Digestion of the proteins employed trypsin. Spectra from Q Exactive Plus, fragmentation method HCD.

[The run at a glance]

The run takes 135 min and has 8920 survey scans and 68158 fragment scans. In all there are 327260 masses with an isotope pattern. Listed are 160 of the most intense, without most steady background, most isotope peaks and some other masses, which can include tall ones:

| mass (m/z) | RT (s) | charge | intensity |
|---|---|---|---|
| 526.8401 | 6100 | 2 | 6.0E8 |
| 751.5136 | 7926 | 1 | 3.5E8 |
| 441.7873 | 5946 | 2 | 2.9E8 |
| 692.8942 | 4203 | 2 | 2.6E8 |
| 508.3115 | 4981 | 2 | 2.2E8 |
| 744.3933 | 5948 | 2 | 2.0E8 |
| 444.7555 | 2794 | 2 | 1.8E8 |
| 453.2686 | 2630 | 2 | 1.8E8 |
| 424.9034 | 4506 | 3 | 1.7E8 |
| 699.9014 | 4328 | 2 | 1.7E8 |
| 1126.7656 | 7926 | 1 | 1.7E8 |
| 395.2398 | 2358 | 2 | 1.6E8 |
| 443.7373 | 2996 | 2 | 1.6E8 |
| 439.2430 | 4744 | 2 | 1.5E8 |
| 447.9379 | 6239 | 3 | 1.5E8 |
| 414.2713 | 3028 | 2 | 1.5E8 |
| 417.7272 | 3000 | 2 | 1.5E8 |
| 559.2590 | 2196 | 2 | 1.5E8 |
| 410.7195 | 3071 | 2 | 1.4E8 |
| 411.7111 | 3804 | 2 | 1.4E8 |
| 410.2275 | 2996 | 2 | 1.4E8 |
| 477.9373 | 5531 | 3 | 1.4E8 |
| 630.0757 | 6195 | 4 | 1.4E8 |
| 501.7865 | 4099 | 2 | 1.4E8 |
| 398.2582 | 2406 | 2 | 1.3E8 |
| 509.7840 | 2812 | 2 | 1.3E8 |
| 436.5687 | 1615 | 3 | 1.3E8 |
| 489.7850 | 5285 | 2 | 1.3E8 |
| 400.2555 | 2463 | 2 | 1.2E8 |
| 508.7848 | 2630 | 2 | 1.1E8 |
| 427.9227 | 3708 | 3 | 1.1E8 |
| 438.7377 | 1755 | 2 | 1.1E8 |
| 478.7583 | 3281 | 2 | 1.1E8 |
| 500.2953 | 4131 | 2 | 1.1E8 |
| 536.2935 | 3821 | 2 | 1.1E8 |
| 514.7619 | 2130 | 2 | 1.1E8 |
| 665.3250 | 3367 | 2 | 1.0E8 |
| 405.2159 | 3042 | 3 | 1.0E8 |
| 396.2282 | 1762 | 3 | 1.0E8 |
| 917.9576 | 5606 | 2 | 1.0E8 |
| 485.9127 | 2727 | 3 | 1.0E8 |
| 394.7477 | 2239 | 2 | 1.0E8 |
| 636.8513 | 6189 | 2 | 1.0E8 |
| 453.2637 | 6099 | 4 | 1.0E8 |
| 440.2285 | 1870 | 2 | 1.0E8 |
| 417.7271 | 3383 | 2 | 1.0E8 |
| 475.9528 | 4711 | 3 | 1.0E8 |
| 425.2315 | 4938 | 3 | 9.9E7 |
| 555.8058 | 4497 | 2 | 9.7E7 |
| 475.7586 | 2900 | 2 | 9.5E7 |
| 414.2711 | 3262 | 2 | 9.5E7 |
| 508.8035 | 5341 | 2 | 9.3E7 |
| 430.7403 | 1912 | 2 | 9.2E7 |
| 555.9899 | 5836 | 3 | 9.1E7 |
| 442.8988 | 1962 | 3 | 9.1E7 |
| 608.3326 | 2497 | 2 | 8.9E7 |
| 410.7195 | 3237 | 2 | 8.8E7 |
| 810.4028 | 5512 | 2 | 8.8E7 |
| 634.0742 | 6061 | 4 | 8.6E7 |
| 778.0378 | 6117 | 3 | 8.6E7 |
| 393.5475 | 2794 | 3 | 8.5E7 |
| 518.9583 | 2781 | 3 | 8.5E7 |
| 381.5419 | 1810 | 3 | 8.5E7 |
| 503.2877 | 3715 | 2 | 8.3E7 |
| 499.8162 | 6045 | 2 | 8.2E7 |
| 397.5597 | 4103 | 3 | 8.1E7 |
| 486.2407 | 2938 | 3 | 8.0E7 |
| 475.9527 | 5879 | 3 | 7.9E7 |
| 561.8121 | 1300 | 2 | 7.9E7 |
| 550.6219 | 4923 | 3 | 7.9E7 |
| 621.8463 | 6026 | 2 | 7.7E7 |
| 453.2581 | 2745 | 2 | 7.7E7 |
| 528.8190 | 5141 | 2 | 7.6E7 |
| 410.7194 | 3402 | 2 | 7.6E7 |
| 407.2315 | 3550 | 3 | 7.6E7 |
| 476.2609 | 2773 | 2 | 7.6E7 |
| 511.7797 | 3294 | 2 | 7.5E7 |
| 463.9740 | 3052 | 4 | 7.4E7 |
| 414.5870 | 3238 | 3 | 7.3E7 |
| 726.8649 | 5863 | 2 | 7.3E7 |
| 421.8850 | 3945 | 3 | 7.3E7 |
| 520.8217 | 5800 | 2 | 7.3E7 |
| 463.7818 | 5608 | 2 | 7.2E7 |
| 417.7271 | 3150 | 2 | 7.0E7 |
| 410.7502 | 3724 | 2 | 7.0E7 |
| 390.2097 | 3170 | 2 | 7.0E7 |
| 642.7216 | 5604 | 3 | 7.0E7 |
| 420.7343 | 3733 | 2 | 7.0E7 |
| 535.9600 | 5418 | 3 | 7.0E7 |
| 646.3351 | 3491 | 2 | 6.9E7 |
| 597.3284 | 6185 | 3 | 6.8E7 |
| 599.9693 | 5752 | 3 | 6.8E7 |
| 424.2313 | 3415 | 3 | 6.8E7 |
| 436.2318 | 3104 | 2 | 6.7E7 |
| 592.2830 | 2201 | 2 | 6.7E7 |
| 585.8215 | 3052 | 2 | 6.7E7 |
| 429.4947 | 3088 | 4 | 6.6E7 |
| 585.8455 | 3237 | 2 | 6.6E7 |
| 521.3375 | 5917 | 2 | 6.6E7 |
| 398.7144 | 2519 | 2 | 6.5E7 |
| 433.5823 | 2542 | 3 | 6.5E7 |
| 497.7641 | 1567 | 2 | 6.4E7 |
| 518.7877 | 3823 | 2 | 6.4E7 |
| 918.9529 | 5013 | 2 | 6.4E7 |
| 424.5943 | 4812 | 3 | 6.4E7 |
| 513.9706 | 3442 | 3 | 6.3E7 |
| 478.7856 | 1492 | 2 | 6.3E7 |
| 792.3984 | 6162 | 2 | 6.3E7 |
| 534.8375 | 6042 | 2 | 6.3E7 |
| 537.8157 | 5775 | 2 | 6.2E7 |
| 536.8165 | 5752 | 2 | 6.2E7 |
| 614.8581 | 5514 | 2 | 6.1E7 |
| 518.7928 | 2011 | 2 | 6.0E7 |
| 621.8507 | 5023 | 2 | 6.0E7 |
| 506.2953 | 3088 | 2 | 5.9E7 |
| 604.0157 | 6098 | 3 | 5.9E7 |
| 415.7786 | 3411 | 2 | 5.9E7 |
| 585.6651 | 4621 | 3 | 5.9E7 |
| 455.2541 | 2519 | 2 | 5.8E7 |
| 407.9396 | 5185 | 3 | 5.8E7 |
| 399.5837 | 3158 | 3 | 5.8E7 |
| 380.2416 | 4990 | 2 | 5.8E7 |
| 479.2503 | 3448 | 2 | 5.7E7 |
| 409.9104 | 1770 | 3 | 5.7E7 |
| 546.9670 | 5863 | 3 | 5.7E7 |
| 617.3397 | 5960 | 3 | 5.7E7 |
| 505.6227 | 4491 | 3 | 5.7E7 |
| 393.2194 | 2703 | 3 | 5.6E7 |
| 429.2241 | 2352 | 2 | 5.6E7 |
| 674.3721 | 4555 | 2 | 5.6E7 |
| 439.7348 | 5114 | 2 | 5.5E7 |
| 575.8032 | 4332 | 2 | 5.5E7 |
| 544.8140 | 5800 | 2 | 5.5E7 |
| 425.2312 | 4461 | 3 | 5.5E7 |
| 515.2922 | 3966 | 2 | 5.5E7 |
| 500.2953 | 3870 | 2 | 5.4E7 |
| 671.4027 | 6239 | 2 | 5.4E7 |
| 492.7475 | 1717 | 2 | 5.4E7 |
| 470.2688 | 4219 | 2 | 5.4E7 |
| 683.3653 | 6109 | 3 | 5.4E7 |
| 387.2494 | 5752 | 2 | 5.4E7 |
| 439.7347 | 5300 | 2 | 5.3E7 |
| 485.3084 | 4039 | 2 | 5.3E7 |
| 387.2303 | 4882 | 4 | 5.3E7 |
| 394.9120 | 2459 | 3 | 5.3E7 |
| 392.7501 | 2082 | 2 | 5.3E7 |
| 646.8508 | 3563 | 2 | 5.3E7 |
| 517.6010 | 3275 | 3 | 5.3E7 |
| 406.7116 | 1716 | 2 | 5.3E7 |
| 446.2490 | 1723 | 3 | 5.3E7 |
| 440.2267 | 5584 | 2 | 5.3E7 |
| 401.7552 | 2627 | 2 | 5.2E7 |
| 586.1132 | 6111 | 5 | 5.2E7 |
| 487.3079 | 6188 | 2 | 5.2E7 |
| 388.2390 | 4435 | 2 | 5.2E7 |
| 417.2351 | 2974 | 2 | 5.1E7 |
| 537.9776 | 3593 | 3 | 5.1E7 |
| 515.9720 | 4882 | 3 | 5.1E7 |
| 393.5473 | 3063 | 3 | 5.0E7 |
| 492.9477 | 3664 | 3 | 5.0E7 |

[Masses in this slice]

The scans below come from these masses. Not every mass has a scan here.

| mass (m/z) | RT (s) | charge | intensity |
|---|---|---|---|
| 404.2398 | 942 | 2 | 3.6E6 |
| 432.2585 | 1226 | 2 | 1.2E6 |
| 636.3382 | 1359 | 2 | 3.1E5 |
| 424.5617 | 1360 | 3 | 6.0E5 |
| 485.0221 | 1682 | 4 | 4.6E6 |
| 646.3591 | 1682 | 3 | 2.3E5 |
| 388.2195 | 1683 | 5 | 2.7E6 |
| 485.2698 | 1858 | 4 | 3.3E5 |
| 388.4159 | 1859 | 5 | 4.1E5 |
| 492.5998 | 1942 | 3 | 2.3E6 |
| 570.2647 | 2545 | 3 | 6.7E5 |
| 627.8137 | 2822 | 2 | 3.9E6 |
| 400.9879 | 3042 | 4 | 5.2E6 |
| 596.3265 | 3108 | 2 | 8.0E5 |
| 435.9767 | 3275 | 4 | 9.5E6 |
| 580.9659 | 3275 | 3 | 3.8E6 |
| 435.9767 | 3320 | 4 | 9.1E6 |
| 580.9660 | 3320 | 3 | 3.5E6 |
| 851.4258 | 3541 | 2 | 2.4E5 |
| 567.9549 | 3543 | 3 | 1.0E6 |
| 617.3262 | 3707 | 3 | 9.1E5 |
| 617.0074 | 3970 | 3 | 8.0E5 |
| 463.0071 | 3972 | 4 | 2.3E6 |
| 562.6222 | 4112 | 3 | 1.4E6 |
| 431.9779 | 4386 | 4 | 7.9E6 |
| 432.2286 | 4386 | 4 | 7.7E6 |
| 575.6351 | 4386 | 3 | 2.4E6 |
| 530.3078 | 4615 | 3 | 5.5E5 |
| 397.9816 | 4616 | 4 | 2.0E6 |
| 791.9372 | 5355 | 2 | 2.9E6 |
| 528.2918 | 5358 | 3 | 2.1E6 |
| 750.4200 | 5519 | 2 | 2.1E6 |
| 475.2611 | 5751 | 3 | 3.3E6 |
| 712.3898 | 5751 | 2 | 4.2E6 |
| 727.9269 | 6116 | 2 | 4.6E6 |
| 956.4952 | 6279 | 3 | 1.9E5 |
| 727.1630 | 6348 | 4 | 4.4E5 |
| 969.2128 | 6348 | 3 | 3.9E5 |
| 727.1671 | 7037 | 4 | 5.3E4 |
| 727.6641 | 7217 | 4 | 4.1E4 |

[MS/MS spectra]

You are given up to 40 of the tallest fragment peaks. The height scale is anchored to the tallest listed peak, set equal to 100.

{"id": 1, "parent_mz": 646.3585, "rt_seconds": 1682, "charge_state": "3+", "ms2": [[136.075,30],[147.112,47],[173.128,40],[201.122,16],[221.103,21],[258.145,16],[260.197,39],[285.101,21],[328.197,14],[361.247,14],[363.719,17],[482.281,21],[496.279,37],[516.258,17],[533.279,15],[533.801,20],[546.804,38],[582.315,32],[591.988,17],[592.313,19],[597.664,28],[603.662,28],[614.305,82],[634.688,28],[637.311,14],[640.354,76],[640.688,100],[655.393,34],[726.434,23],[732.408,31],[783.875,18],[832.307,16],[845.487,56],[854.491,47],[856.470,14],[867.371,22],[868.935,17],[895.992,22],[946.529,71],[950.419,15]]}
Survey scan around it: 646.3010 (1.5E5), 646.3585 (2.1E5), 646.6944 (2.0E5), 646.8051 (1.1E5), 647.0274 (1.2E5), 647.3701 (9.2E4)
Leading candidate: LRGSLQAQHTLATRGAEK - good
What each peak is:
| m/z | ion |
|---|---|
| 147.112 | y1 |
| 258.145 | y2-H2O |
| 328.197 | b6++ |
| 363.719 | b7++ |
| 496.279 | b9++ |
| 546.804 | b10++ |
| 640.354 | prec-H2O+++ |
| 640.688 | prec-NH3+++ |
| 655.393 | b6 |
| 726.434 | b7 |
| 732.408 | y7 |
| 845.487 | y8 |
| 854.491 | b8 |
| 895.992 | b17++ |
| 946.529 | y9 |

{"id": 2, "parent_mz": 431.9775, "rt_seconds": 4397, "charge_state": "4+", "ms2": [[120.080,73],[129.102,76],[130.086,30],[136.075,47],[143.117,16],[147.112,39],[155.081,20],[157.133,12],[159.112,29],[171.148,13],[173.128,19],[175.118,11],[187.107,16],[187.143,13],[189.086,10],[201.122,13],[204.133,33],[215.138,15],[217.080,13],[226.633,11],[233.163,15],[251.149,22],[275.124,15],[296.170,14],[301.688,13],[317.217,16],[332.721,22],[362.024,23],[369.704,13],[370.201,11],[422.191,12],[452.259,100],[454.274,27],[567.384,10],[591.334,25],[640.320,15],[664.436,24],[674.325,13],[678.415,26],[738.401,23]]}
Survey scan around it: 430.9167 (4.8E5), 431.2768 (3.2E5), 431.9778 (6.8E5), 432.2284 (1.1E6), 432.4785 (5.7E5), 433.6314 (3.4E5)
Leading candidate: EALRMGSEIFHHLGK - good
What each peak is:
| m/z | ion |
|---|---|
| 120.080 | immonium F |
| 129.102 | y1-H2O |
| 130.086 | y1-NH3 |
| 147.112 | y1 |
| 159.112 | y3++ |
| 187.107 | y2-NH3 |
| 189.086 | int SE-CO |
| 204.133 | y2 |
| 217.080 | int SE |
| 226.633 | b4-H2O++ |
| 251.149 | int HL |
| 275.124 | int HH |
| 296.170 | y5++ |
| 317.217 | y3 |
| 369.704 | y6++ |
| 422.191 | int FHH |
| 452.259 | b4-H2O |
| 454.274 | y4 |
| 591.334 | y5 |
| 640.320 | b6-H2O |
| 738.401 | y6 |

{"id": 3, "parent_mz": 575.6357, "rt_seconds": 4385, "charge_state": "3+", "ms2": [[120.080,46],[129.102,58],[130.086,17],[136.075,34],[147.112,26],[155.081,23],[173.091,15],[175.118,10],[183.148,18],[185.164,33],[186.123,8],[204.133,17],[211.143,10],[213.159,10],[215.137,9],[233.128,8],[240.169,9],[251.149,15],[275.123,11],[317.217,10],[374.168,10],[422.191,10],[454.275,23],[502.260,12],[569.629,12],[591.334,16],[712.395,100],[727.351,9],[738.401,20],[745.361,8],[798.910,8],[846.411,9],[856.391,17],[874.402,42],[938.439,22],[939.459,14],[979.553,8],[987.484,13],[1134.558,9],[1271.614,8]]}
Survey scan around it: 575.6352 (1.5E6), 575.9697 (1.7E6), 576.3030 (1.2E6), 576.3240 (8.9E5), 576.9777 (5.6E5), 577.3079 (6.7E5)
The same neutral mass as scan 2, in a different charge state and at about the same time. The peaks in common include scan 2's y1, y2, y3, y4, y5 and y6.
Leading candidate: EALRMGSEIFHHLGK - firm
What each peak is:
| m/z | ion |
|---|---|
| 120.080 | immonium F |
| 129.102 | y1-H2O |
| 130.086 | y1-NH3 |
| 147.112 | y1 |
| 173.091 | a2 |
| 186.123 | y2-H2O |
| 204.133 | y2 |
| 251.149 | int HL |
| 275.123 | int HH |
| 317.217 | y3 |
| 422.191 | int FHH |
| 454.275 | y4 |
| 569.629 | prec-H2O+++ |
| 591.334 | y5 |
| 727.351 | b7-H2O |
| 738.401 | y6 |
| 745.361 | b7 |
| 846.411 | a8 |
| 856.391 | b8-H2O |
| 874.402 | b8 |
| 987.484 | b9 |
| 1134.558 | b10 |
| 1271.614 | b11 |

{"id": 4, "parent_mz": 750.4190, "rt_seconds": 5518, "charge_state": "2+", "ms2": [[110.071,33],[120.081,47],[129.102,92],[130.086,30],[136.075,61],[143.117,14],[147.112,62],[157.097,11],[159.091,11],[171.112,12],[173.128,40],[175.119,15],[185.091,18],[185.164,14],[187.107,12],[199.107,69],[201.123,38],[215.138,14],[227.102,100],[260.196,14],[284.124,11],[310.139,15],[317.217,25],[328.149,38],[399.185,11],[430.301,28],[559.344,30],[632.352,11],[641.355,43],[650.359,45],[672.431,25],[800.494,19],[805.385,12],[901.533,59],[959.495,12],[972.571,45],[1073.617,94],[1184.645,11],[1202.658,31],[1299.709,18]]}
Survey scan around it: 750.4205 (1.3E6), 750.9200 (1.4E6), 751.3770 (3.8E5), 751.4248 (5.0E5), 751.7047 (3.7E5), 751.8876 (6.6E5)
Leading candidate: ISPETATQIELGLK - firm
What each peak is:
| m/z | ion |
|---|---|
| 129.102 | y1-H2O |
| 130.086 | y1-NH3 |
| 143.117 | int LG-CO |
| 147.112 | y1 |
| 157.097 | int SP-CO |
| 171.112 | int LG |
| 173.128 | a2 |
| 185.091 | int SP |
| 199.107 | int PE-CO |
| 201.123 | b2 |
| 227.102 | int PE |
| 260.196 | y2 |
| 310.139 | int PET-H2O |
| 317.217 | y3 |
| 328.149 | int PET |
| 399.185 | int PETA |
| 430.301 | y4 |
| 559.344 | y5 |
| 641.355 | y12-H2O++ |
| 650.359 | y12++ |
| 672.431 | y6 |
| 901.533 | y8 |
| 972.571 | y9 |
| 1073.617 | y10 |
| 1184.645 | y11-H2O |
| 1202.658 | y11 |
| 1299.709 | y12 |

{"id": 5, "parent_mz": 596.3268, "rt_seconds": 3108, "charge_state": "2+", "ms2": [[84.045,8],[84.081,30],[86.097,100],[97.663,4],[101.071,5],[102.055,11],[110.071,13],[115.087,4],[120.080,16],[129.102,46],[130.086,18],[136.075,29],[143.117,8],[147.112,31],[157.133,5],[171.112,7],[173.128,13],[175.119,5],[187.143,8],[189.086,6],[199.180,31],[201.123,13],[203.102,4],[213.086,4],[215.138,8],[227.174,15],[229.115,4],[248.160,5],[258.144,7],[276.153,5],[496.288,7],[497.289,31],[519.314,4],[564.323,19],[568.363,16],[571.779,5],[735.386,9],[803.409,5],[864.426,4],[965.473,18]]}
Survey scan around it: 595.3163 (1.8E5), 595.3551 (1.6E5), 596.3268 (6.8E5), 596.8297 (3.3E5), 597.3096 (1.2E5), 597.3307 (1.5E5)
Leading candidate: ILTETDASLTK - firm
What each peak is:
| m/z | ion |
|---|---|
| 84.045 | immonium E-H2O |
| 84.081 | immonium K-NH3 |
| 86.097 | immonium L/I |
| 102.055 | immonium E |
| 129.102 | y1-H2O |
| 130.086 | y1-NH3 |
| 147.112 | y1 |
| 173.128 | int SL-CO |
| 187.143 | int LT-CO |
| 199.180 | a2 |
| 201.123 | int SL |
| 215.138 | int LT |
| 227.174 | b2 |
| 248.160 | y2 |
| 519.314 | y5 |
| 735.386 | y7 |
| 864.426 | y8 |
| 965.473 | y9 |

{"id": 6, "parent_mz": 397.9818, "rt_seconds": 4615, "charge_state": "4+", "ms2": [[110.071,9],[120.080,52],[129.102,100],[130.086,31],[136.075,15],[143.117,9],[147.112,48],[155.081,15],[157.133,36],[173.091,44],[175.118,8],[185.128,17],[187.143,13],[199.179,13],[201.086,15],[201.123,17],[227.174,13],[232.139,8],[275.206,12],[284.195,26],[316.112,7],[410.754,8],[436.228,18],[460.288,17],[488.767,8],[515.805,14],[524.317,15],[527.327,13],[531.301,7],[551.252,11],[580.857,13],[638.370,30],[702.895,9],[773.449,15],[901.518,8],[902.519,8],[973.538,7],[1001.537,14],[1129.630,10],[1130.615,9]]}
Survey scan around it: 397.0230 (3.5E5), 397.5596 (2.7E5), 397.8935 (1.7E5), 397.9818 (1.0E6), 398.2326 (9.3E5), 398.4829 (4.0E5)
Leading candidate: LAEDLQVREFLKK - firm
What each peak is:
| m/z | ion |
|---|---|
| 120.080 | immonium F |
| 129.102 | y1-H2O |
| 130.086 | y1-NH3 |
| 147.112 | y1 |
| 157.133 | a2 |
| 173.091 | int AE-CO |
| 185.128 | b2 |
| 201.086 | int AE |
| 275.206 | y2 |
| 316.112 | int AED |
| 410.754 | y6++ |
| 460.288 | y7++ |
| 515.805 | y8-NH3++ |
| 524.317 | y8++ |
| 580.857 | y9++ |
| 638.370 | y10++ |
| 702.895 | y11++ |

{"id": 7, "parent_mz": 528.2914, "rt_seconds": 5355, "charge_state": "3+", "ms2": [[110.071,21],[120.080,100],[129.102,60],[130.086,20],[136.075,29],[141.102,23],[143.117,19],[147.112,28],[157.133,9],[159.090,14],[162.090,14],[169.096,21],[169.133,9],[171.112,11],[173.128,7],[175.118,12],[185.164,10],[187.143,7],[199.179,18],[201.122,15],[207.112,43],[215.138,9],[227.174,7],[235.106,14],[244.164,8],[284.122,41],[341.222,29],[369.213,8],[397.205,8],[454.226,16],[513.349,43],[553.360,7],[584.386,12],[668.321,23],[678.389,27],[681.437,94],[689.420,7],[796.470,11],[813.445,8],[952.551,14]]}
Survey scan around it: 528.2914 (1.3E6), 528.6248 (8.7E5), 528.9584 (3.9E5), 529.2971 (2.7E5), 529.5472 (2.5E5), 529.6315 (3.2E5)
Leading candidate: FSPADLGVDPAPRLK - firm
What each peak is:
| m/z | ion |
|---|---|
| 120.080 | immonium F |
| 129.102 | y1-H2O |
| 130.086 | y1-NH3 |
| 141.102 | int PA-CO |
| 143.117 | int LG-CO |
| 147.112 | y1 |
| 169.096 | int PA |
| 171.112 | int LG |
| 207.112 | a2 |
| 235.106 | b2 |
| 284.122 | int PAD |
| 341.222 | y6++ |
| 397.205 | int PADL |
| 454.226 | int PADLG |
| 513.349 | y4 |
| 584.386 | y5 |
| 681.437 | y6 |
| 796.470 | y7 |
| 952.551 | y9 |

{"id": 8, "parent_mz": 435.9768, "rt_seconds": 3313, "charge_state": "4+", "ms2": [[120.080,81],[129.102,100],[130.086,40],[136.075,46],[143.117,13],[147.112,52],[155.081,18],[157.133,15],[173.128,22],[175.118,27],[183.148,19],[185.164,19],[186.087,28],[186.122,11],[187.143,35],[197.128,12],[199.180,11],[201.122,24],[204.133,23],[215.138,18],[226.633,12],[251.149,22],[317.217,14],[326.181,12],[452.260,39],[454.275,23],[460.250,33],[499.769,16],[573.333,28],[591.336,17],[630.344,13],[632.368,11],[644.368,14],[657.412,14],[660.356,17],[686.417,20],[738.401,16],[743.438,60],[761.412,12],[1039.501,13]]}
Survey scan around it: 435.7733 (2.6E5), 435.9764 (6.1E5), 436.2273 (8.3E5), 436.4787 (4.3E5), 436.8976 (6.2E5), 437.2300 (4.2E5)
Relative to scan 3, the neutral mass is about 15.99 Da heavier. The peaks in common include scan 3's y1, y2, y3, y4, y5 and y6.
Leading candidate: EALRM[Oxidation]GSEIFHHLGK - good
What each peak is:
| m/z | ion |
|---|---|
| 120.080 | immonium F |
| 129.102 | y1-H2O |
| 130.086 | y1-NH3 |
| 147.112 | y1 |
| 186.122 | y2-H2O |
| 204.133 | y2 |
| 226.633 | b4-H2O++ |
| 317.217 | y3 |
| 452.260 | b4-H2O |
| 454.275 | y4 |
| 591.336 | y5 |
| 738.401 | y6 |

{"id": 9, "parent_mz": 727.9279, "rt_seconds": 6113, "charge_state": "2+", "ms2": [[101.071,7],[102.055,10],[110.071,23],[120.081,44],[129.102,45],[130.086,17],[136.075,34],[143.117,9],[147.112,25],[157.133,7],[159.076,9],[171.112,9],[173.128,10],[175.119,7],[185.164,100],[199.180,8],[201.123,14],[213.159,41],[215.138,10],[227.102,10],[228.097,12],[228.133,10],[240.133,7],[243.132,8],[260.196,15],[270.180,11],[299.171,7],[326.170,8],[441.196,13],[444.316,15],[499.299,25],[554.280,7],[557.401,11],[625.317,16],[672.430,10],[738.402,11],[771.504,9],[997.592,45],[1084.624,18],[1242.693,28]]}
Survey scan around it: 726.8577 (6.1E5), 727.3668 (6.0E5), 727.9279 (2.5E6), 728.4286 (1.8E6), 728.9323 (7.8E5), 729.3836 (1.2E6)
Leading candidate: LVGTSPEVDIAILK - firm
What each peak is:
| m/z | ion |
|---|---|
| 102.055 | immonium E |
| 129.102 | y1-H2O |
| 130.086 | y1-NH3 |
| 147.112 | y1 |
| 159.076 | int GT |
| 185.164 | a2 |
| 213.159 | b2 |
| 227.102 | int PE |
| 260.196 | y2 |
| 270.180 | b3 |
| 326.170 | int PEV |
| 441.196 | int PEVD |
| 444.316 | y4 |
| 499.299 | y9++ |
| 554.280 | int PEVDI |
| 557.401 | y5 |
| 625.317 | int PEVDIA |
| 672.430 | y6 |
| 997.592 | y9 |
| 1084.624 | y10 |
| 1242.693 | y12 |

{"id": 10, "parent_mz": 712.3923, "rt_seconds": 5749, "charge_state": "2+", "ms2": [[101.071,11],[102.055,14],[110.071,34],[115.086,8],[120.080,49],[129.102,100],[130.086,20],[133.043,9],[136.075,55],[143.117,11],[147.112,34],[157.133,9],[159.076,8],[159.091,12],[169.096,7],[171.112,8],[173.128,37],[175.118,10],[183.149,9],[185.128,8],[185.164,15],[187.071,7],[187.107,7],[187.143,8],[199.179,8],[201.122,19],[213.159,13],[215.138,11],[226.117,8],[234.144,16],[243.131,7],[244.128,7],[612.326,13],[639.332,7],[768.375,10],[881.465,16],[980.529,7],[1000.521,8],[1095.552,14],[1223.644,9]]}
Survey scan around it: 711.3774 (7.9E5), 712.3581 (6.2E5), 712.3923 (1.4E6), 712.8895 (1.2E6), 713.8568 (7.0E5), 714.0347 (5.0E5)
Leading candidate: TVKDVIEYIESK - good
What each peak is:
| m/z | ion |
|---|---|
| 102.055 | immonium E |
| 129.102 | y1-H2O |
| 130.086 | y1-NH3 |
| 136.075 | immonium Y |
| 147.112 | y1 |
| 173.128 | a2 |
| 201.122 | b2 |
| 234.144 | y2 |
| 612.326 | y10++ |
| 639.332 | y5 |
| 768.375 | y6 |
| 881.465 | y7 |
| 980.529 | y8 |
| 1095.552 | y9 |
| 1223.644 | y10 |

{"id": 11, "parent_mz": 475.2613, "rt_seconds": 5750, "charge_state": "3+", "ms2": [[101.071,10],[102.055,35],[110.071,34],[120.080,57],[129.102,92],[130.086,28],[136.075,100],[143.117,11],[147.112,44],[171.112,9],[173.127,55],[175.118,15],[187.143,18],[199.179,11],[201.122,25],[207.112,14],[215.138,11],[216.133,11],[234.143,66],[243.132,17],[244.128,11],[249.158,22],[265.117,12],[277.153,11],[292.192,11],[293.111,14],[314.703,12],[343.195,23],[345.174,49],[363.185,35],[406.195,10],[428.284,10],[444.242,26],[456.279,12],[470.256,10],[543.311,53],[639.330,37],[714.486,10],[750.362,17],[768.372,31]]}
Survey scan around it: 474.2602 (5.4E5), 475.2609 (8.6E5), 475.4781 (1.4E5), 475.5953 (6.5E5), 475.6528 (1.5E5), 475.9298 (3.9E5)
The same neutral mass as scan 10, in a different charge state and at about the same time. The peaks in common include that scan's b2, y1, y2, y5 and y6.
Leading candidate: TVKDVIEYIESK - firm
What each peak is:
| m/z | ion |
|---|---|
| 102.055 | immonium E |
| 129.102 | y1-H2O |
| 130.086 | y1-NH3 |
| 136.075 | immonium Y |
| 147.112 | y1 |
| 173.127 | a2 |
| 201.122 | b2 |
| 215.138 | int IE-CO |
| 216.133 | y2-H2O |
| 234.143 | y2 |
| 243.132 | int IE |
| 244.128 | int KD |
| 249.158 | int YI-CO |
| 265.117 | int EY-CO |
| 277.153 | int YI |
| 293.111 | int EY |
| 343.195 | int VKD |
| 345.174 | y3-H2O |
| 363.185 | y3 |
| 406.195 | int IEY |
| 444.242 | b4 |
| 456.279 | int KDVI |
| 543.311 | b5 |
| 639.330 | y5 |
| 750.362 | y6-H2O |
| 768.372 | y6 |

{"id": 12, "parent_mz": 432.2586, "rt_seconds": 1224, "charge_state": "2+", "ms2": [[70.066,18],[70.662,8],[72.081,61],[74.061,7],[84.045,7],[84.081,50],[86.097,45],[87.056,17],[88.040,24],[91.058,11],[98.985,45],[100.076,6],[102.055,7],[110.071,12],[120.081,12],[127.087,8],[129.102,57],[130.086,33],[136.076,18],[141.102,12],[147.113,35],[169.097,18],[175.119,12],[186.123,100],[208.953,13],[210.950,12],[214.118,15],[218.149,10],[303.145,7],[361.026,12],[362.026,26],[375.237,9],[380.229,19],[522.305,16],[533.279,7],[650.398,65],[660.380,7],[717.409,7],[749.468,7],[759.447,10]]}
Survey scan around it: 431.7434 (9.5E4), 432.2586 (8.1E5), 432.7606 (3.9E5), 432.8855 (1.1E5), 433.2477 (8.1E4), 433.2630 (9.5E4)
Leading candidate: NVYRIAK - good
What each peak is:
| m/z | ion |
|---|---|
| 72.081 | immonium V |
| 84.081 | immonium K-NH3 |
| 86.097 | immonium L/I |
| 87.056 | a1 |
| 129.102 | y1-H2O |
| 130.086 | y1-NH3 |
| 136.076 | immonium Y |
| 147.113 | y1 |
| 186.123 | a2 |
| 214.118 | b2 |
| 218.149 | y2 |
| 375.237 | y6++ |
| 533.279 | b4 |
| 650.398 | y5 |
| 717.409 | b6 |
| 749.468 | y6 |

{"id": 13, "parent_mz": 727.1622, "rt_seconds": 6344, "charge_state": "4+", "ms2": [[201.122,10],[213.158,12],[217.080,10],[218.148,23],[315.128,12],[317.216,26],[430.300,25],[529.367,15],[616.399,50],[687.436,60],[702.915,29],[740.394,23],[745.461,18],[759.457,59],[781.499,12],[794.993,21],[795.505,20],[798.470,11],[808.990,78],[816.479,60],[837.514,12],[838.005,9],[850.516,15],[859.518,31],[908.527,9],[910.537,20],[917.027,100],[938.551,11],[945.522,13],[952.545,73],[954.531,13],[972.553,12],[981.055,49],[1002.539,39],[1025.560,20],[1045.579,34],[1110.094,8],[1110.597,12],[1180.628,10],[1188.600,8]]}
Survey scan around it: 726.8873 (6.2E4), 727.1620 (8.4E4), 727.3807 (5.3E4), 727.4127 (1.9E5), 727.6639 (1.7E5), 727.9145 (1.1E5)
Leading candidate: IVLRAVEEPLRQIVTN[Deamidated]AGEEASVIVAK - firm
What each peak is:
| m/z | ion |
|---|---|
| 201.122 | y2-NH3 |
| 213.158 | b2 |
| 217.080 | int TN[Deamidated] |
| 218.148 | y2 |
| 317.216 | y3 |
| 430.300 | y4 |
| 529.367 | y5 |
| 616.399 | y6 |
| 687.436 | y7 |
| 702.915 | b12++ |
| 740.394 | b20+++ |
| 759.457 | b13++ |
| 798.470 | y8-H2O |
| 808.990 | b14++ |
| 816.479 | y8 |
| 850.516 | b15-H2O++ |
| 859.518 | b15++ |
| 910.537 | b8 |
| 917.027 | b16++ |
| 945.522 | y9 |
| 952.545 | b17++ |
| 981.055 | b18++ |
| 1002.539 | y10 |
| 1045.579 | b19++ |
| 1110.094 | b20++ |
| 1110.597 | b20++ isotope |
| 1180.628 | b22-NH3++ |
| 1188.600 | y12 |

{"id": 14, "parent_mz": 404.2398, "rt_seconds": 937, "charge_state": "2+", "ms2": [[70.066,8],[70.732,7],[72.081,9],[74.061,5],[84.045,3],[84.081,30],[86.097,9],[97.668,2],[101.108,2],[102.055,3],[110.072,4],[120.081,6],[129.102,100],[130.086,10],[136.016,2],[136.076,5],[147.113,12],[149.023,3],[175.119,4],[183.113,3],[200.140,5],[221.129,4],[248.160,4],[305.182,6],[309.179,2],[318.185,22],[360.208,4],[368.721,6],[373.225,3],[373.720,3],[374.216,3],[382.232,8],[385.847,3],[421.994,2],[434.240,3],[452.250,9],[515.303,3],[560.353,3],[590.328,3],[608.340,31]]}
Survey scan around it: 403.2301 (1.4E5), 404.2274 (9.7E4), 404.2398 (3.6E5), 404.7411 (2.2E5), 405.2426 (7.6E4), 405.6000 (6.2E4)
Leading candidate: AKGVFGTK - good
What each peak is:
| m/z | ion |
|---|---|
| 72.081 | immonium V |
| 74.061 | immonium T |
| 84.081 | immonium K-NH3 |
| 101.108 | immonium K |
| 120.081 | immonium F |
| 129.102 | y1-H2O |
| 130.086 | y1-NH3 |
| 147.113 | y1 |
| 183.113 | b2-NH3 |
| 200.140 | b2 |
| 248.160 | y2 |
| 305.182 | y3 |
| 360.208 | y7-NH3++ |
| 368.721 | y7++ |
| 434.240 | y4-H2O |
| 452.250 | y4 |
| 590.328 | y6-H2O |
| 608.340 | y6 |

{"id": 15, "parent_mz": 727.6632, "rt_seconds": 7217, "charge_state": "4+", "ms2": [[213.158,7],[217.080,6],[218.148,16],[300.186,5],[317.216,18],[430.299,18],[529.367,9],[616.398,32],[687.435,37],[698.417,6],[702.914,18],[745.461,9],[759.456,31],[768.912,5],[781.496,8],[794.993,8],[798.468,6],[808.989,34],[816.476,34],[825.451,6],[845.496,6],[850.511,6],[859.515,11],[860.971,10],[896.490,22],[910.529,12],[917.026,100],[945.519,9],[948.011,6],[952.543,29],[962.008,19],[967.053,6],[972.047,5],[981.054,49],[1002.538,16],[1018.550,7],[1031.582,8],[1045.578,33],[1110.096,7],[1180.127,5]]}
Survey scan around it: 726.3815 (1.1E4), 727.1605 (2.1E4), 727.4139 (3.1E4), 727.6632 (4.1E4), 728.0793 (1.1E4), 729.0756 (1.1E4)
Leading candidate: IVLRAVEEPLRQIVTN[Deamidated]AGEEASVIVAK picked at isotope +2 - good
What each peak is:
| m/z | ion |
|---|---|
| 213.158 | b2 |
| 217.080 | int TN[Deamidated] |
| 218.148 | y2 |
| 300.186 | y3-NH3 |
| 317.216 | y3 |
| 430.299 | y4 |
| 529.367 | y5 |
| 616.398 | y6 |
| 687.435 | y7 |
| 702.914 | b12++ |
| 759.456 | b13++ |
| 798.468 | y8-H2O |
| 808.989 | b14++ |
| 816.476 | y8 |
| 850.511 | b15-H2O++ |
| 859.515 | b15++ |
| 910.529 | b8 |
| 917.026 | b16++ |
| 945.519 | y9 |
| 952.543 | b17++ |
| 972.047 | b18-H2O++ |
| 981.054 | b18++ |
| 1002.538 | y10 |
| 1045.578 | b19++ |
| 1110.096 | b20++ |
| 1180.127 | b22-H2O++ |

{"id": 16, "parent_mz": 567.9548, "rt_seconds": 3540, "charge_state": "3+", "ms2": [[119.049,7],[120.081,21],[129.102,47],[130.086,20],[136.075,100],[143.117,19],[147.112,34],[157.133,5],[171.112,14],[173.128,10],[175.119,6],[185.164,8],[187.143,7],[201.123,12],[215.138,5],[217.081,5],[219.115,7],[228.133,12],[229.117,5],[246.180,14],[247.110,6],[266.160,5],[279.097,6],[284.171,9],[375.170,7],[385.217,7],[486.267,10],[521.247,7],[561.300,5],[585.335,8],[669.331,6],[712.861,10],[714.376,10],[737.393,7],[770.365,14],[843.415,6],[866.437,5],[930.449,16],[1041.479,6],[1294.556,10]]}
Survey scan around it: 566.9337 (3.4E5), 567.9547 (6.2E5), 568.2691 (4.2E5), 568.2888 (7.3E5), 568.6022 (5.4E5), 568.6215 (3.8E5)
Leading candidate: GGLM[Oxidation]VGIQSEEVTTHK - firm
What each peak is:
| m/z | ion |
|---|---|
| 129.102 | y1-H2O |
| 130.086 | y1-NH3 |
| 147.112 | y1 |
| 228.133 | b3 |
| 266.160 | y2-H2O |
| 284.171 | y2 |
| 375.170 | b4 |
| 385.217 | y3 |
| 486.267 | y4 |
| 521.247 | y9-NH3++ |
| 585.335 | y5 |
| 714.376 | y6 |
| 843.415 | y7 |
| 930.449 | y8 |
| 1041.479 | y9-NH3 |

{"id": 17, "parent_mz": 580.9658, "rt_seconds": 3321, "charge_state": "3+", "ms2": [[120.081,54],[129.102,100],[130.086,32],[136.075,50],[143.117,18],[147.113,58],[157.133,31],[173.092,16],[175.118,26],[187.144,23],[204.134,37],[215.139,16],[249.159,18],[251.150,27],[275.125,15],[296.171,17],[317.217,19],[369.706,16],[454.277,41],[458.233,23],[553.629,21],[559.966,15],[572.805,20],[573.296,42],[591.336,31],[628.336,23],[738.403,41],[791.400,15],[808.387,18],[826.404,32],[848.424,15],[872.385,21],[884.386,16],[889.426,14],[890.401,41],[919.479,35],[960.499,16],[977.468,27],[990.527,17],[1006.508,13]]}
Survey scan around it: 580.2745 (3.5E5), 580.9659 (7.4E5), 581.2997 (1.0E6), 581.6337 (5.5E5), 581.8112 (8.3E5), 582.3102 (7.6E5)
Same neutral mass as scan 8, in a different charge state and at about the same time. The peaks in common include that scan's y1, y2, y3, y4, y5 and y6.
Leading candidate: EALRM[Oxidation]GSEIFHHLGK - firm
What each peak is:
| m/z | ion |
|---|---|
| 120.081 | immonium F |
| 129.102 | y1-H2O |
| 130.086 | y1-NH3 |
| 147.113 | y1 |
| 173.092 | a2 |
| 204.134 | y2 |
| 296.171 | y5++ |
| 317.217 | y3 |
| 369.706 | y6++ |
| 454.277 | y4 |
| 591.336 | y5 |
| 738.403 | y6 |
| 826.404 | b8-CH4SO |
| 872.385 | b8-H2O |
| 890.401 | b8 |

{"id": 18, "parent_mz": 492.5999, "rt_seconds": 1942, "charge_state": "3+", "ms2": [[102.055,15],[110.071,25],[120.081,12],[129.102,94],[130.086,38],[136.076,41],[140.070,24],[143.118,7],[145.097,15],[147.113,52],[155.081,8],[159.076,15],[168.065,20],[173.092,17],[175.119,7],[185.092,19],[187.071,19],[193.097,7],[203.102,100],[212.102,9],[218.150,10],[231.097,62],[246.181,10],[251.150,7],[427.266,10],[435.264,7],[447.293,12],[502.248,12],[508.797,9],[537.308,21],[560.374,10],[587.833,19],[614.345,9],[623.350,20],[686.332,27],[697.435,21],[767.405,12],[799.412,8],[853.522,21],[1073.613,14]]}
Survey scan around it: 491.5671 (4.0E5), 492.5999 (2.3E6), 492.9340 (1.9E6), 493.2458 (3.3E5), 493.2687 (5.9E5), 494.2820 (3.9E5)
Leading candidate: TEATGYGVHLTAKK - firm
What each peak is:
| m/z | ion |
|---|---|
| 102.055 | immonium E |
| 110.071 | immonium H |
| 129.102 | y1-H2O |
| 130.086 | y1-NH3 |
| 136.076 | immonium Y |
| 145.097 | int AT-CO |
| 147.113 | y1 |
| 155.081 | int AT-H2O |
| 159.076 | int TG |
| 173.092 | int AT |
| 203.102 | a2 |
| 231.097 | b2 |
| 251.150 | int HL |
| 427.266 | y8++ |
| 447.293 | y4 |
| 508.797 | y9++ |
| 537.308 | y10++ |
| 560.374 | y5 |
| 587.833 | y11++ |
| 614.345 | y12-H2O++ |
| 623.350 | y12++ |
| 697.435 | y6 |
| 853.522 | y8 |
| 1073.613 | y10 |

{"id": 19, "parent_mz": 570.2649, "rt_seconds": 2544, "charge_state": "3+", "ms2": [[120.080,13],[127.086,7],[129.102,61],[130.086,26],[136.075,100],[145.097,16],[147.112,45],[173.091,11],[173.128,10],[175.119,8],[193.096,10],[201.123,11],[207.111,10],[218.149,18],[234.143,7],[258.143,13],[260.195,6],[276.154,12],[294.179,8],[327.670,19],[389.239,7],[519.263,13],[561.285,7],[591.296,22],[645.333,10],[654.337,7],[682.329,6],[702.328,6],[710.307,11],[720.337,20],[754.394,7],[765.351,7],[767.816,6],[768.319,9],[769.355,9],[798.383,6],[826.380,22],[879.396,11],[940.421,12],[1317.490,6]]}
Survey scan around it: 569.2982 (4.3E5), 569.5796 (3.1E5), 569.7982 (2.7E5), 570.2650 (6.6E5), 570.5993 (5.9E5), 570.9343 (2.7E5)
Leading candidate: AYRQYSGYESDIEK - firm
What each peak is:
| m/z | ion |
|---|---|
| 129.102 | y1-H2O |
| 130.086 | y1-NH3 |
| 136.075 | immonium Y |
| 147.112 | y1 |
| 207.111 | a2 |
| 258.143 | y2-H2O |
| 276.154 | y2 |
| 389.239 | y3 |
| 519.263 | b4 |
| 591.296 | y5 |
| 682.329 | b5 |
| 702.328 | y6-H2O |
| 720.337 | y6 |
| 769.355 | b6 |
| 798.383 | a7 |
| 826.380 | b7 |
| 940.421 | y8 |

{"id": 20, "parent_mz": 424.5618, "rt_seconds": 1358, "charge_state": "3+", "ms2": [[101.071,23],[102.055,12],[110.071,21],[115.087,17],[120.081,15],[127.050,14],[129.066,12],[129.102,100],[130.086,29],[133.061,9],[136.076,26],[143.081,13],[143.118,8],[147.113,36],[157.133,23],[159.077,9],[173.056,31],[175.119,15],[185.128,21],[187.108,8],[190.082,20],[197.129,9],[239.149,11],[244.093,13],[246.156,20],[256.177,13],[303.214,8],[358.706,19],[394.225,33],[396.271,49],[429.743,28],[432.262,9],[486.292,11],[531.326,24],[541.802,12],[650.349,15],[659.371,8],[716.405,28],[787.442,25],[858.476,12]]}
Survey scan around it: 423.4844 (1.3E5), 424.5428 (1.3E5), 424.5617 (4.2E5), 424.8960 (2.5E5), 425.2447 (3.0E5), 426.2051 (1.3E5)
Leading candidate: GDQLAAGQVERK - firm
What each peak is:
| m/z | ion |
|---|---|
| 101.071 | immonium Q |
| 102.055 | immonium E |
| 129.102 | y1-H2O |
| 130.086 | y1-NH3 |
| 147.113 | y1 |
| 173.056 | b2 |
| 303.214 | y2 |
| 358.706 | y6++ |
| 394.225 | y7++ |
| 429.743 | y8++ |
| 531.326 | y4 |
| 541.802 | y10-NH3++ |
| 716.405 | y6 |
| 787.442 | y7 |
| 858.476 | y8 |

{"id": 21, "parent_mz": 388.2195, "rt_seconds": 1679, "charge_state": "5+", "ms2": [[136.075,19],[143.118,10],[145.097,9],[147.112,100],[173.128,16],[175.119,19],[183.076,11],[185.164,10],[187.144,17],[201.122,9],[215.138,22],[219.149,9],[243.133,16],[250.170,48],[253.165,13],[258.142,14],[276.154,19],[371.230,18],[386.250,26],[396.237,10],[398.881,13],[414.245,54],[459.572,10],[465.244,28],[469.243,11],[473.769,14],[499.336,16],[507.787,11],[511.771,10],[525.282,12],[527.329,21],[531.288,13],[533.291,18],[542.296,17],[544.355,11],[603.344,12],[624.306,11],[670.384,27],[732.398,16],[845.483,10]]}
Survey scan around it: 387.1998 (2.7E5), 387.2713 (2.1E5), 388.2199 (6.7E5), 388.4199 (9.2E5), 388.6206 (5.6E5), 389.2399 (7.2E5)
Same neutral mass as scan 1, in a different charge state and at about the same time. Recurring here: scan 1's y1, y7 and y8.
Leading candidate: LRGSLQAQHTLATRGAEK - good
What each peak is:
| m/z | ion |
|---|---|
| 147.112 | y1 |
| 173.128 | int SL-CO |
| 187.144 | int TL-CO |
| 201.122 | int SL |
| 215.138 | int TL |
| 253.165 | b2-NH3 |
| 258.142 | y2-H2O |
| 276.154 | y2 |
| 386.250 | a4 |
| 396.237 | b4-H2O |
| 414.245 | b4 |
| 473.769 | y9++ |
| 499.336 | a5 |
| 527.329 | b5 |
| 533.291 | y10-H2O++ |
| 542.296 | y10++ |
| 603.344 | b11++ |
| 732.398 | y7 |
| 845.483 | y8 |

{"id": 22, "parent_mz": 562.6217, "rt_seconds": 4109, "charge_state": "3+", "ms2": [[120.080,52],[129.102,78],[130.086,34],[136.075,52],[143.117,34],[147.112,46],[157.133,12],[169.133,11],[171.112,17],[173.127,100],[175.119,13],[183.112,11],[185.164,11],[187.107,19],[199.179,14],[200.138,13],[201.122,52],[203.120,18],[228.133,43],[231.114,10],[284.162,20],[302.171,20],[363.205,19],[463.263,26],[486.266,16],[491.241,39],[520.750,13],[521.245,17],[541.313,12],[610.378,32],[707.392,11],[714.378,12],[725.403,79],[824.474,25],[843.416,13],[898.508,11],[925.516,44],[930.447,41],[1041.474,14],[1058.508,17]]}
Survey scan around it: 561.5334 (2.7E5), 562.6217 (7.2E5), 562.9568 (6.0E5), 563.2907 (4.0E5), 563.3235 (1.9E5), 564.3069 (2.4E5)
Against scan 16, this peptide measures about 16.00 Da lighter. Recurring here: scan 16's b3, y1, y4, y6, y7 and y8.
Leading candidate: GGLMVGIQSEEVTTHK - good
What each peak is:
| m/z | ion |
|---|---|
| 129.102 | y1-H2O |
| 130.086 | y1-NH3 |
| 147.112 | y1 |
| 200.138 | a3 |
| 228.133 | b3 |
| 284.162 | y5-H2O++ |
| 302.171 | int VTT |
| 486.266 | y4 |
| 520.750 | y9-H2O++ |
| 521.245 | y9-NH3++ |
| 714.378 | y6 |
| 843.416 | y7 |
| 930.447 | y8 |
| 1041.474 | y9-NH3 |
| 1058.508 | y9 |

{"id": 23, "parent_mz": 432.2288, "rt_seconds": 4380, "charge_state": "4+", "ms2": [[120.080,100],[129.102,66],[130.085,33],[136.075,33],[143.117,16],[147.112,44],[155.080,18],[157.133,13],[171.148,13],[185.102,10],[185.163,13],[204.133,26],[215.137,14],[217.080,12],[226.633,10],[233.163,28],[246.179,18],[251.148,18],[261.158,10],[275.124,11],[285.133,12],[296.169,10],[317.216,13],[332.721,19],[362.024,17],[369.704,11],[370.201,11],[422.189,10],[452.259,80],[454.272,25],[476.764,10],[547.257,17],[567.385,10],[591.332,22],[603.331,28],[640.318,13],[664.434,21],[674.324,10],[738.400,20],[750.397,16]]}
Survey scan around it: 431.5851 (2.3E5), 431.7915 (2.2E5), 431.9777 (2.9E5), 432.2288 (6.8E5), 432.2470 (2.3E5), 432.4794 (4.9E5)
Leading candidate: EALRMGSEIFHHLGK picked at isotope +1 - good
What each peak is:
| m/z | ion |
|---|---|
| 120.080 | immonium F |
| 129.102 | y1-H2O |
| 130.085 | y1-NH3 |
| 147.112 | y1 |
| 204.133 | y2 |
| 217.080 | int SE |
| 226.633 | b4-H2O++ |
| 233.163 | int IF-CO |
| 251.148 | int HL |
| 261.158 | int IF |
| 275.124 | int HH |
| 285.133 | int FH |
| 296.169 | y5++ |
| 317.216 | y3 |
| 369.704 | y6++ |
| 422.189 | int FHH |
| 452.259 | b4-H2O |
| 454.272 | y4 |
| 591.332 | y5 |
| 640.318 | b6-H2O |
| 738.400 | y6 |

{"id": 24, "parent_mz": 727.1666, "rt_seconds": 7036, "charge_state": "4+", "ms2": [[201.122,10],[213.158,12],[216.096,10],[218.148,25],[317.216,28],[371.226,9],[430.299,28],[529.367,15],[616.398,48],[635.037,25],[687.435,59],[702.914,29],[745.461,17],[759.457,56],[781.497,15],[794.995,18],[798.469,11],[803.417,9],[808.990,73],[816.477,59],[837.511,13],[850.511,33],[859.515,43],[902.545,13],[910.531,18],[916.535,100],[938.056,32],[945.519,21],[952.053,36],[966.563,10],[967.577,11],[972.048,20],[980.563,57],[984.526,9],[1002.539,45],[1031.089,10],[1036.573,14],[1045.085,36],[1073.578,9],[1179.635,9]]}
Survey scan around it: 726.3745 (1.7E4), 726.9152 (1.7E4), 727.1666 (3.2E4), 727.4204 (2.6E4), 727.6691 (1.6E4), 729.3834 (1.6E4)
Leading candidate: IVLRAVEEPLRQIVTNAGEEASVIVAK picked at isotope +1 - firm
What each peak is:
| m/z | ion |
|---|---|
| 201.122 | y2-NH3 |
| 213.158 | b2 |
| 216.096 | int TN |
| 218.148 | y2 |
| 317.216 | y3 |
| 371.226 | int ASVI |
| 430.299 | y4 |
| 529.367 | y5 |
| 616.398 | y6 |
| 635.037 | b17+++ |
| 687.435 | y7 |
| 702.914 | b12++ |
| 759.457 | b13++ |
| 798.469 | y8-H2O |
| 808.990 | b14++ |
| 816.477 | y8 |
| 850.511 | b15-H2O++ |
| 859.515 | b15++ |
| 910.531 | b8 |
| 916.535 | b16++ |
| 945.519 | y9 |
| 952.053 | b17++ |
| 972.048 | b18-NH3++ |
| 980.563 | b18++ |
| 984.526 | y10-H2O |
| 1002.539 | y10 |
| 1036.573 | b19-NH3++ |
| 1045.085 | b19++ |
| 1073.578 | y11 |
| 1179.635 | b22-H2O++ |

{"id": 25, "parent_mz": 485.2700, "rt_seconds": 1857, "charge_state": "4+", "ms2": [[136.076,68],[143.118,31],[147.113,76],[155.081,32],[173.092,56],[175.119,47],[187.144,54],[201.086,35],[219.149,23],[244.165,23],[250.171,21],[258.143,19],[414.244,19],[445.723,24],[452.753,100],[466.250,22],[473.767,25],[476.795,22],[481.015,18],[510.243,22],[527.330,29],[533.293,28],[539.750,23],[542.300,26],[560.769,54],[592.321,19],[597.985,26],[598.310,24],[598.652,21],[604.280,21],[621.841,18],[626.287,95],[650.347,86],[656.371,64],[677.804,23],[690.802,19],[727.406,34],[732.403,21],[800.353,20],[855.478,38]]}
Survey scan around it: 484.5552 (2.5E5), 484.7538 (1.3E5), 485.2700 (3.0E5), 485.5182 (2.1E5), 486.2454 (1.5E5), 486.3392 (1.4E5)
Compared with scan 21, the neutral mass is about 0.99 Da heavier. Recurring here: scan 21's b4, b5, y1, y7, y9++ and y10++.
Leading candidate: LRGSLQ[Deamidated]AQHTLATRGAEK - good
What each peak is:
| m/z | ion |
|---|---|
| 147.113 | y1 |
| 258.143 | y2-H2O |
| 414.244 | b4 |
| 473.767 | y9++ |
| 481.015 | prec-NH3++++ |
| 527.330 | b5 |
| 533.293 | y10-H2O++ |
| 542.300 | y10++ |
| 597.985 | b17+++ |
| 656.371 | b6 |
| 727.406 | b7 |
| 732.403 | y7 |
| 855.478 | b8 |

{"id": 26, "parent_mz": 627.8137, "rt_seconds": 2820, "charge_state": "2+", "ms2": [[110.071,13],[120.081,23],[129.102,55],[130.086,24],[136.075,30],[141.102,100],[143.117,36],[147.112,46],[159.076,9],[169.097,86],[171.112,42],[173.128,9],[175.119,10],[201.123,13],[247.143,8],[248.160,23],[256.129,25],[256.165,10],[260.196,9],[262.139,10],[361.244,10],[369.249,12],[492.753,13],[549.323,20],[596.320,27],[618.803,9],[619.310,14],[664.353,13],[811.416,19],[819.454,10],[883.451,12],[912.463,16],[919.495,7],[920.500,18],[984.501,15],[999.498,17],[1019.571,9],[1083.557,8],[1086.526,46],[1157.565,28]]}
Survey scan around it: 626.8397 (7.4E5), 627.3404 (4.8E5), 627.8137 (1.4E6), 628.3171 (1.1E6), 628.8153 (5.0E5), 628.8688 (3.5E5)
Leading candidate: PASSTFDSTLTK - firm
What each peak is:
| m/z | ion |
|---|---|
| 120.081 | immonium F |
| 129.102 | y1-H2O |
| 130.086 | y1-NH3 |
| 141.102 | a2 |
| 147.112 | y1 |
| 159.076 | int AS |
| 169.097 | b2 |
| 248.160 | y2 |
| 256.129 | b3 |
| 361.244 | y3 |
| 549.323 | y5 |
| 618.803 | prec-H2O++ |
| 664.353 | y6 |
| 811.416 | y7 |
| 912.463 | y8 |
| 999.498 | y9 |
| 1086.526 | y10 |
| 1157.565 | y11 |

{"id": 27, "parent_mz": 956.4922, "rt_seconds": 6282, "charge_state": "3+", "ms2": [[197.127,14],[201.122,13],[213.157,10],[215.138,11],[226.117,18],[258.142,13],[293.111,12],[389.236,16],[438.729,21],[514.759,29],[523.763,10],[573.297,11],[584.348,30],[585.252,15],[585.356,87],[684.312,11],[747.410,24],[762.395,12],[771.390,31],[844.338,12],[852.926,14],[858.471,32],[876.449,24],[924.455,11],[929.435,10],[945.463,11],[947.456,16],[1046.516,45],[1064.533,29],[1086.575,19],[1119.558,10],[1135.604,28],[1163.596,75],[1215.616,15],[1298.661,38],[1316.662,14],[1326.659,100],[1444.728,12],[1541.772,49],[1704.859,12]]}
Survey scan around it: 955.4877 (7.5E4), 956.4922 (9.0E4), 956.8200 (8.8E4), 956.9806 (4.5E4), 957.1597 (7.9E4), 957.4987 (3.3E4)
Leading candidate: RGATVVYESTVYPGATEEVC[Carbamidomethyl]IPVLEK - firm
What each peak is:
| m/z | ion |
|---|---|
| 197.127 | int PV |
| 201.122 | int TV |
| 213.157 | int VL |
| 226.117 | int PGA |
| 258.142 | y2-H2O |
| 293.111 | int YE |
| 389.236 | y3 |
| 438.729 | b8++ |
| 523.763 | b10-H2O++ |
| 573.297 | b11-H2O++ |
| 584.348 | b6 |
| 585.356 | y5 |
| 747.410 | b7 |
| 762.395 | y14-H2O++ |
| 771.390 | y14++ |
| 852.926 | y15++ |
| 858.471 | y7 |
| 876.449 | b8 |
| 945.463 | b9-H2O |
| 1046.516 | b10-H2O |
| 1064.533 | b10 |
| 1086.575 | y9 |
| 1135.604 | a11 |
| 1163.596 | b11 |
| 1215.616 | y10 |
| 1298.661 | y11-H2O |
| 1316.662 | y11 |
| 1326.659 | b12 |
| 1444.728 | y13 |
| 1541.772 | y14 |
| 1704.859 | y15 |

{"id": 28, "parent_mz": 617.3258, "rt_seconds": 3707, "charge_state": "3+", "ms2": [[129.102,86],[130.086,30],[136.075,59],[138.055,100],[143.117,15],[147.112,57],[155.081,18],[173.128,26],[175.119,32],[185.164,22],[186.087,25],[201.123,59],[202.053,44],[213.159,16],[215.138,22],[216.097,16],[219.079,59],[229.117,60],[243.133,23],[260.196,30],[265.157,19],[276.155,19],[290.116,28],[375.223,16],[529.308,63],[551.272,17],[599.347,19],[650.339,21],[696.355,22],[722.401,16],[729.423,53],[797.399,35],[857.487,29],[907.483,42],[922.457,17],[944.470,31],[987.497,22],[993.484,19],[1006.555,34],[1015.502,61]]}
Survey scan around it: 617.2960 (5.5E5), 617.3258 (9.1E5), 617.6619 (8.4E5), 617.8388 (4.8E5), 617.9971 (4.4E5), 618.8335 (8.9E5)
Leading candidate: VQHWVSQGAQLSPSVAR - good
What each peak is:
| m/z | ion |
|---|---|
| 175.119 | y1 |
| 265.157 | y5++ |
| 529.308 | y5 |
| 551.272 | b4 |
| 650.339 | b5 |
| 729.423 | y7 |
| 857.487 | y8 |
| 922.457 | b8 |
| 993.484 | b9 |

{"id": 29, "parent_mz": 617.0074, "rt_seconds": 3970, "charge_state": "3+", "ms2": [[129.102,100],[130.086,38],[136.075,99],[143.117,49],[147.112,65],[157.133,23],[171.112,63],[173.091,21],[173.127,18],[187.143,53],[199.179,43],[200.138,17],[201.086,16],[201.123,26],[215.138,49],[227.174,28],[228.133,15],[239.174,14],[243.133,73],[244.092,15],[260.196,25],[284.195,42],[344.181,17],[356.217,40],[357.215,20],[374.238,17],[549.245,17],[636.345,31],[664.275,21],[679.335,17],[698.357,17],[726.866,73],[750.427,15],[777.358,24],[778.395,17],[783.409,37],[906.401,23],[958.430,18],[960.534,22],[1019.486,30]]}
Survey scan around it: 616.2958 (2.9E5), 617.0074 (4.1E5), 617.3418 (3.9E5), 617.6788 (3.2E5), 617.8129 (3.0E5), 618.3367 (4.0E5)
Leading candidate: VAIIGYGSQGHAHALNLK - good
What each peak is:
| m/z | ion |
|---|---|
| 129.102 | y1-H2O |
| 130.086 | y1-NH3 |
| 136.075 | immonium Y |
| 143.117 | a2 |
| 147.112 | y1 |
| 171.112 | b2 |
| 199.179 | int II-CO |
| 200.138 | int LN-CO |
| 227.174 | int II |
| 228.133 | int LN |
| 260.196 | y2 |
| 284.195 | b3 |
| 357.215 | y3-NH3 |
| 374.238 | y3 |
| 698.357 | y13++ |
| 726.866 | y14++ |
| 783.409 | y15++ |
| 960.534 | y9 |

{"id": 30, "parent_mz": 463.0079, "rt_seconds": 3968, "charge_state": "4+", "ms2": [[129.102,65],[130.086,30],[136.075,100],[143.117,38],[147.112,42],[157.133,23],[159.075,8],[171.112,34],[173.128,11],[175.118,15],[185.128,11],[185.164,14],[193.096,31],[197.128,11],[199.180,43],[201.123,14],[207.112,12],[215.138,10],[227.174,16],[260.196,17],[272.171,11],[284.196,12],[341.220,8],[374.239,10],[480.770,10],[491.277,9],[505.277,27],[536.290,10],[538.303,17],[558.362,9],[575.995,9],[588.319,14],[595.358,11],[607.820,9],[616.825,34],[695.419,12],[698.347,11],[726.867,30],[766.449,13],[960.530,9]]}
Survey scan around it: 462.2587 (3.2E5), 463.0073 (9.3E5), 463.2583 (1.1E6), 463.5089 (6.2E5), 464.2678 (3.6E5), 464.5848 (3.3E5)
Same neutral mass as scan 29, in a different charge state and at about the same time. The peaks in common include scan 29's b2, b3, y1, y2, y3, y9 and y14++.
Leading candidate: VAIIGYGSQGHAHALNLK - firm
What each peak is:
| m/z | ion |
|---|---|
| 129.102 | y1-H2O |
| 130.086 | y1-NH3 |
| 136.075 | immonium Y |
| 143.117 | a2 |
| 147.112 | y1 |
| 157.133 | int AI-CO |
| 171.112 | b2 |
| 185.128 | int AI |
| 199.180 | int II-CO |
| 227.174 | int II |
| 260.196 | y2 |
| 284.196 | b3 |
| 374.239 | y3 |
| 480.770 | y9++ |
| 536.290 | y10-NH3++ |
| 558.362 | y5 |
| 588.319 | y11++ |
| 607.820 | y12-H2O++ |
| 616.825 | y12++ |
| 695.419 | y6 |
| 726.867 | y14++ |
| 766.449 | y7 |
| 960.530 | y9 |

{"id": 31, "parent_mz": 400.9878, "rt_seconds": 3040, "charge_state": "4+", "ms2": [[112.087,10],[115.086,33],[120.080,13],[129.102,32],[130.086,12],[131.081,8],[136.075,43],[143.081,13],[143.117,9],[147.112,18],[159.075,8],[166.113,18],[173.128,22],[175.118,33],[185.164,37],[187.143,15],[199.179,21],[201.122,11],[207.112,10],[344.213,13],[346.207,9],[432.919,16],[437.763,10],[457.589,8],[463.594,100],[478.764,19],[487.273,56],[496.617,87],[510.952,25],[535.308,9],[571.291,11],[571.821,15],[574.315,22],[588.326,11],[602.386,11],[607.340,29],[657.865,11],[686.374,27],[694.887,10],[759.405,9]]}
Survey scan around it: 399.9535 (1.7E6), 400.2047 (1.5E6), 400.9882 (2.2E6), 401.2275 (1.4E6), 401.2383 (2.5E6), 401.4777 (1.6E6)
Leading candidate: no reliable match

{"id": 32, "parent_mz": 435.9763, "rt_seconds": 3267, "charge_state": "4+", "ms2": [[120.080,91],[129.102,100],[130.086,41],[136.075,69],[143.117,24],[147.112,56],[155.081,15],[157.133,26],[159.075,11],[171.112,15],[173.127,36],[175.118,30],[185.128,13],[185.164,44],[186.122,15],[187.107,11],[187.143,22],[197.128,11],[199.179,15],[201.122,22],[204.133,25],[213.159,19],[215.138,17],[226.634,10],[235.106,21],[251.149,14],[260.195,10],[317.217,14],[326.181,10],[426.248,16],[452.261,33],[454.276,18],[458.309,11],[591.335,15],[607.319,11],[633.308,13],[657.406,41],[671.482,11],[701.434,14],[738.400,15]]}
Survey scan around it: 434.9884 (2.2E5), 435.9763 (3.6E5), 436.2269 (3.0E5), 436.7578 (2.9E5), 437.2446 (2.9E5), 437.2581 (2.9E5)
The same neutral mass as scan 17, at another charge. Recurring here: scan 17's y1, y2, y3, y4, y5 and y6.
Leading candidate: EALRM[Oxidation]GSEIFHHLGK - firm
What each peak is:
| m/z | ion |
|---|---|
| 120.080 | immonium F |
| 129.102 | y1-H2O |
| 130.086 | y1-NH3 |
| 147.112 | y1 |
| 186.122 | y2-H2O |
| 187.107 | y2-NH3 |
| 204.133 | y2 |
| 226.634 | b4-H2O++ |
| 317.217 | y3 |
| 426.248 | y7++ |
| 452.261 | b4-H2O |
| 454.276 | y4 |
| 591.335 | y5 |
| 738.400 | y6 |

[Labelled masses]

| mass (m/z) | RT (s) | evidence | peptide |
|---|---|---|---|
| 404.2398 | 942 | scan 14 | AKGVFGTK |
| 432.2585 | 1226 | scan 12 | NVYRIAK |
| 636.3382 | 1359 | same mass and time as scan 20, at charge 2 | GDQLAAGQVERK |
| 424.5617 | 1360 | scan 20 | GDQLAAGQVERK |
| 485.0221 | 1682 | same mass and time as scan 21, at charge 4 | LRGSLQAQHTLATRGAEK |
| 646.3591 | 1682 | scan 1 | LRGSLQAQHTLATRGAEK |
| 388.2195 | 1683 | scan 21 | LRGSLQAQHTLATRGAEK |
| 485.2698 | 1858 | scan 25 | LRGSLQ[Deamidated]AQHTLATRGAEK |
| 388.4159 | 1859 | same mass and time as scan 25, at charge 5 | LRGSLQ[Deamidated]AQHTLATRGAEK |
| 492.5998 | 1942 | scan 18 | TEATGYGVHLTAKK |
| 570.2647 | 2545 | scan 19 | AYRQYSGYESDIEK |
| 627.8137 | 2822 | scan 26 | PASSTFDSTLTK |
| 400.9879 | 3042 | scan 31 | unknown |
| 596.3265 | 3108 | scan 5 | ILTETDASLTK |
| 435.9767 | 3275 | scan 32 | EALRM[Oxidation]GSEIFHHLGK |
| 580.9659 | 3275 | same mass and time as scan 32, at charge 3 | EALRM[Oxidation]GSEIFHHLGK |
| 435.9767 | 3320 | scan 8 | EALRM[Oxidation]GSEIFHHLGK |
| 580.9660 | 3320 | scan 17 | EALRM[Oxidation]GSEIFHHLGK |
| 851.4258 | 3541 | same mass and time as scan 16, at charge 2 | GGLM[Oxidation]VGIQSEEVTTHK |
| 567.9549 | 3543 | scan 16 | GGLM[Oxidation]VGIQSEEVTTHK |
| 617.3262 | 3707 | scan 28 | VQHWVSQGAQLSPSVAR |
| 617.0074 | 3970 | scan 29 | VAIIGYGSQGHAHALNLK |
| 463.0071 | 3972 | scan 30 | VAIIGYGSQGHAHALNLK |
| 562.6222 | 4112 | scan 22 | GGLMVGIQSEEVTTHK |
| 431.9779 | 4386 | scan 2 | EALRMGSEIFHHLGK |
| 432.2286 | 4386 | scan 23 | EALRMGSEIFHHLGK picked at isotope +1 |
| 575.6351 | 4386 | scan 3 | EALRMGSEIFHHLGK |
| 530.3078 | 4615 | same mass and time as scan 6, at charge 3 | LAEDLQVREFLKK |
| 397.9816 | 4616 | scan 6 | LAEDLQVREFLKK |
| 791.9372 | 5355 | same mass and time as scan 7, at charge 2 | FSPADLGVDPAPRLK |
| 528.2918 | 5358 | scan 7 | FSPADLGVDPAPRLK |
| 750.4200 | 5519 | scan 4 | ISPETATQIELGLK |
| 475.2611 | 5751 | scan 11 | TVKDVIEYIESK |
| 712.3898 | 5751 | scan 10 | TVKDVIEYIESK |
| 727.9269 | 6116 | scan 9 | LVGTSPEVDIAILK |
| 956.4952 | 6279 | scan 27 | RGATVVYESTVYPGATEEVC[Carbamidomethyl]IPVLEK |
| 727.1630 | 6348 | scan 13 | IVLRAVEEPLRQIVTN[Deamidated]AGEEASVIVAK |
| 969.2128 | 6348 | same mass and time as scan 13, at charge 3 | IVLRAVEEPLRQIVTN[Deamidated]AGEEASVIVAK |
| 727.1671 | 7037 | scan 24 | IVLRAVEEPLRQIVTNAGEEASVIVAK picked at isotope +1 |
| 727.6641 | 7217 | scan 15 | IVLRAVEEPLRQIVTN[Deamidated]AGEEASVIVAK picked at isotope +2 |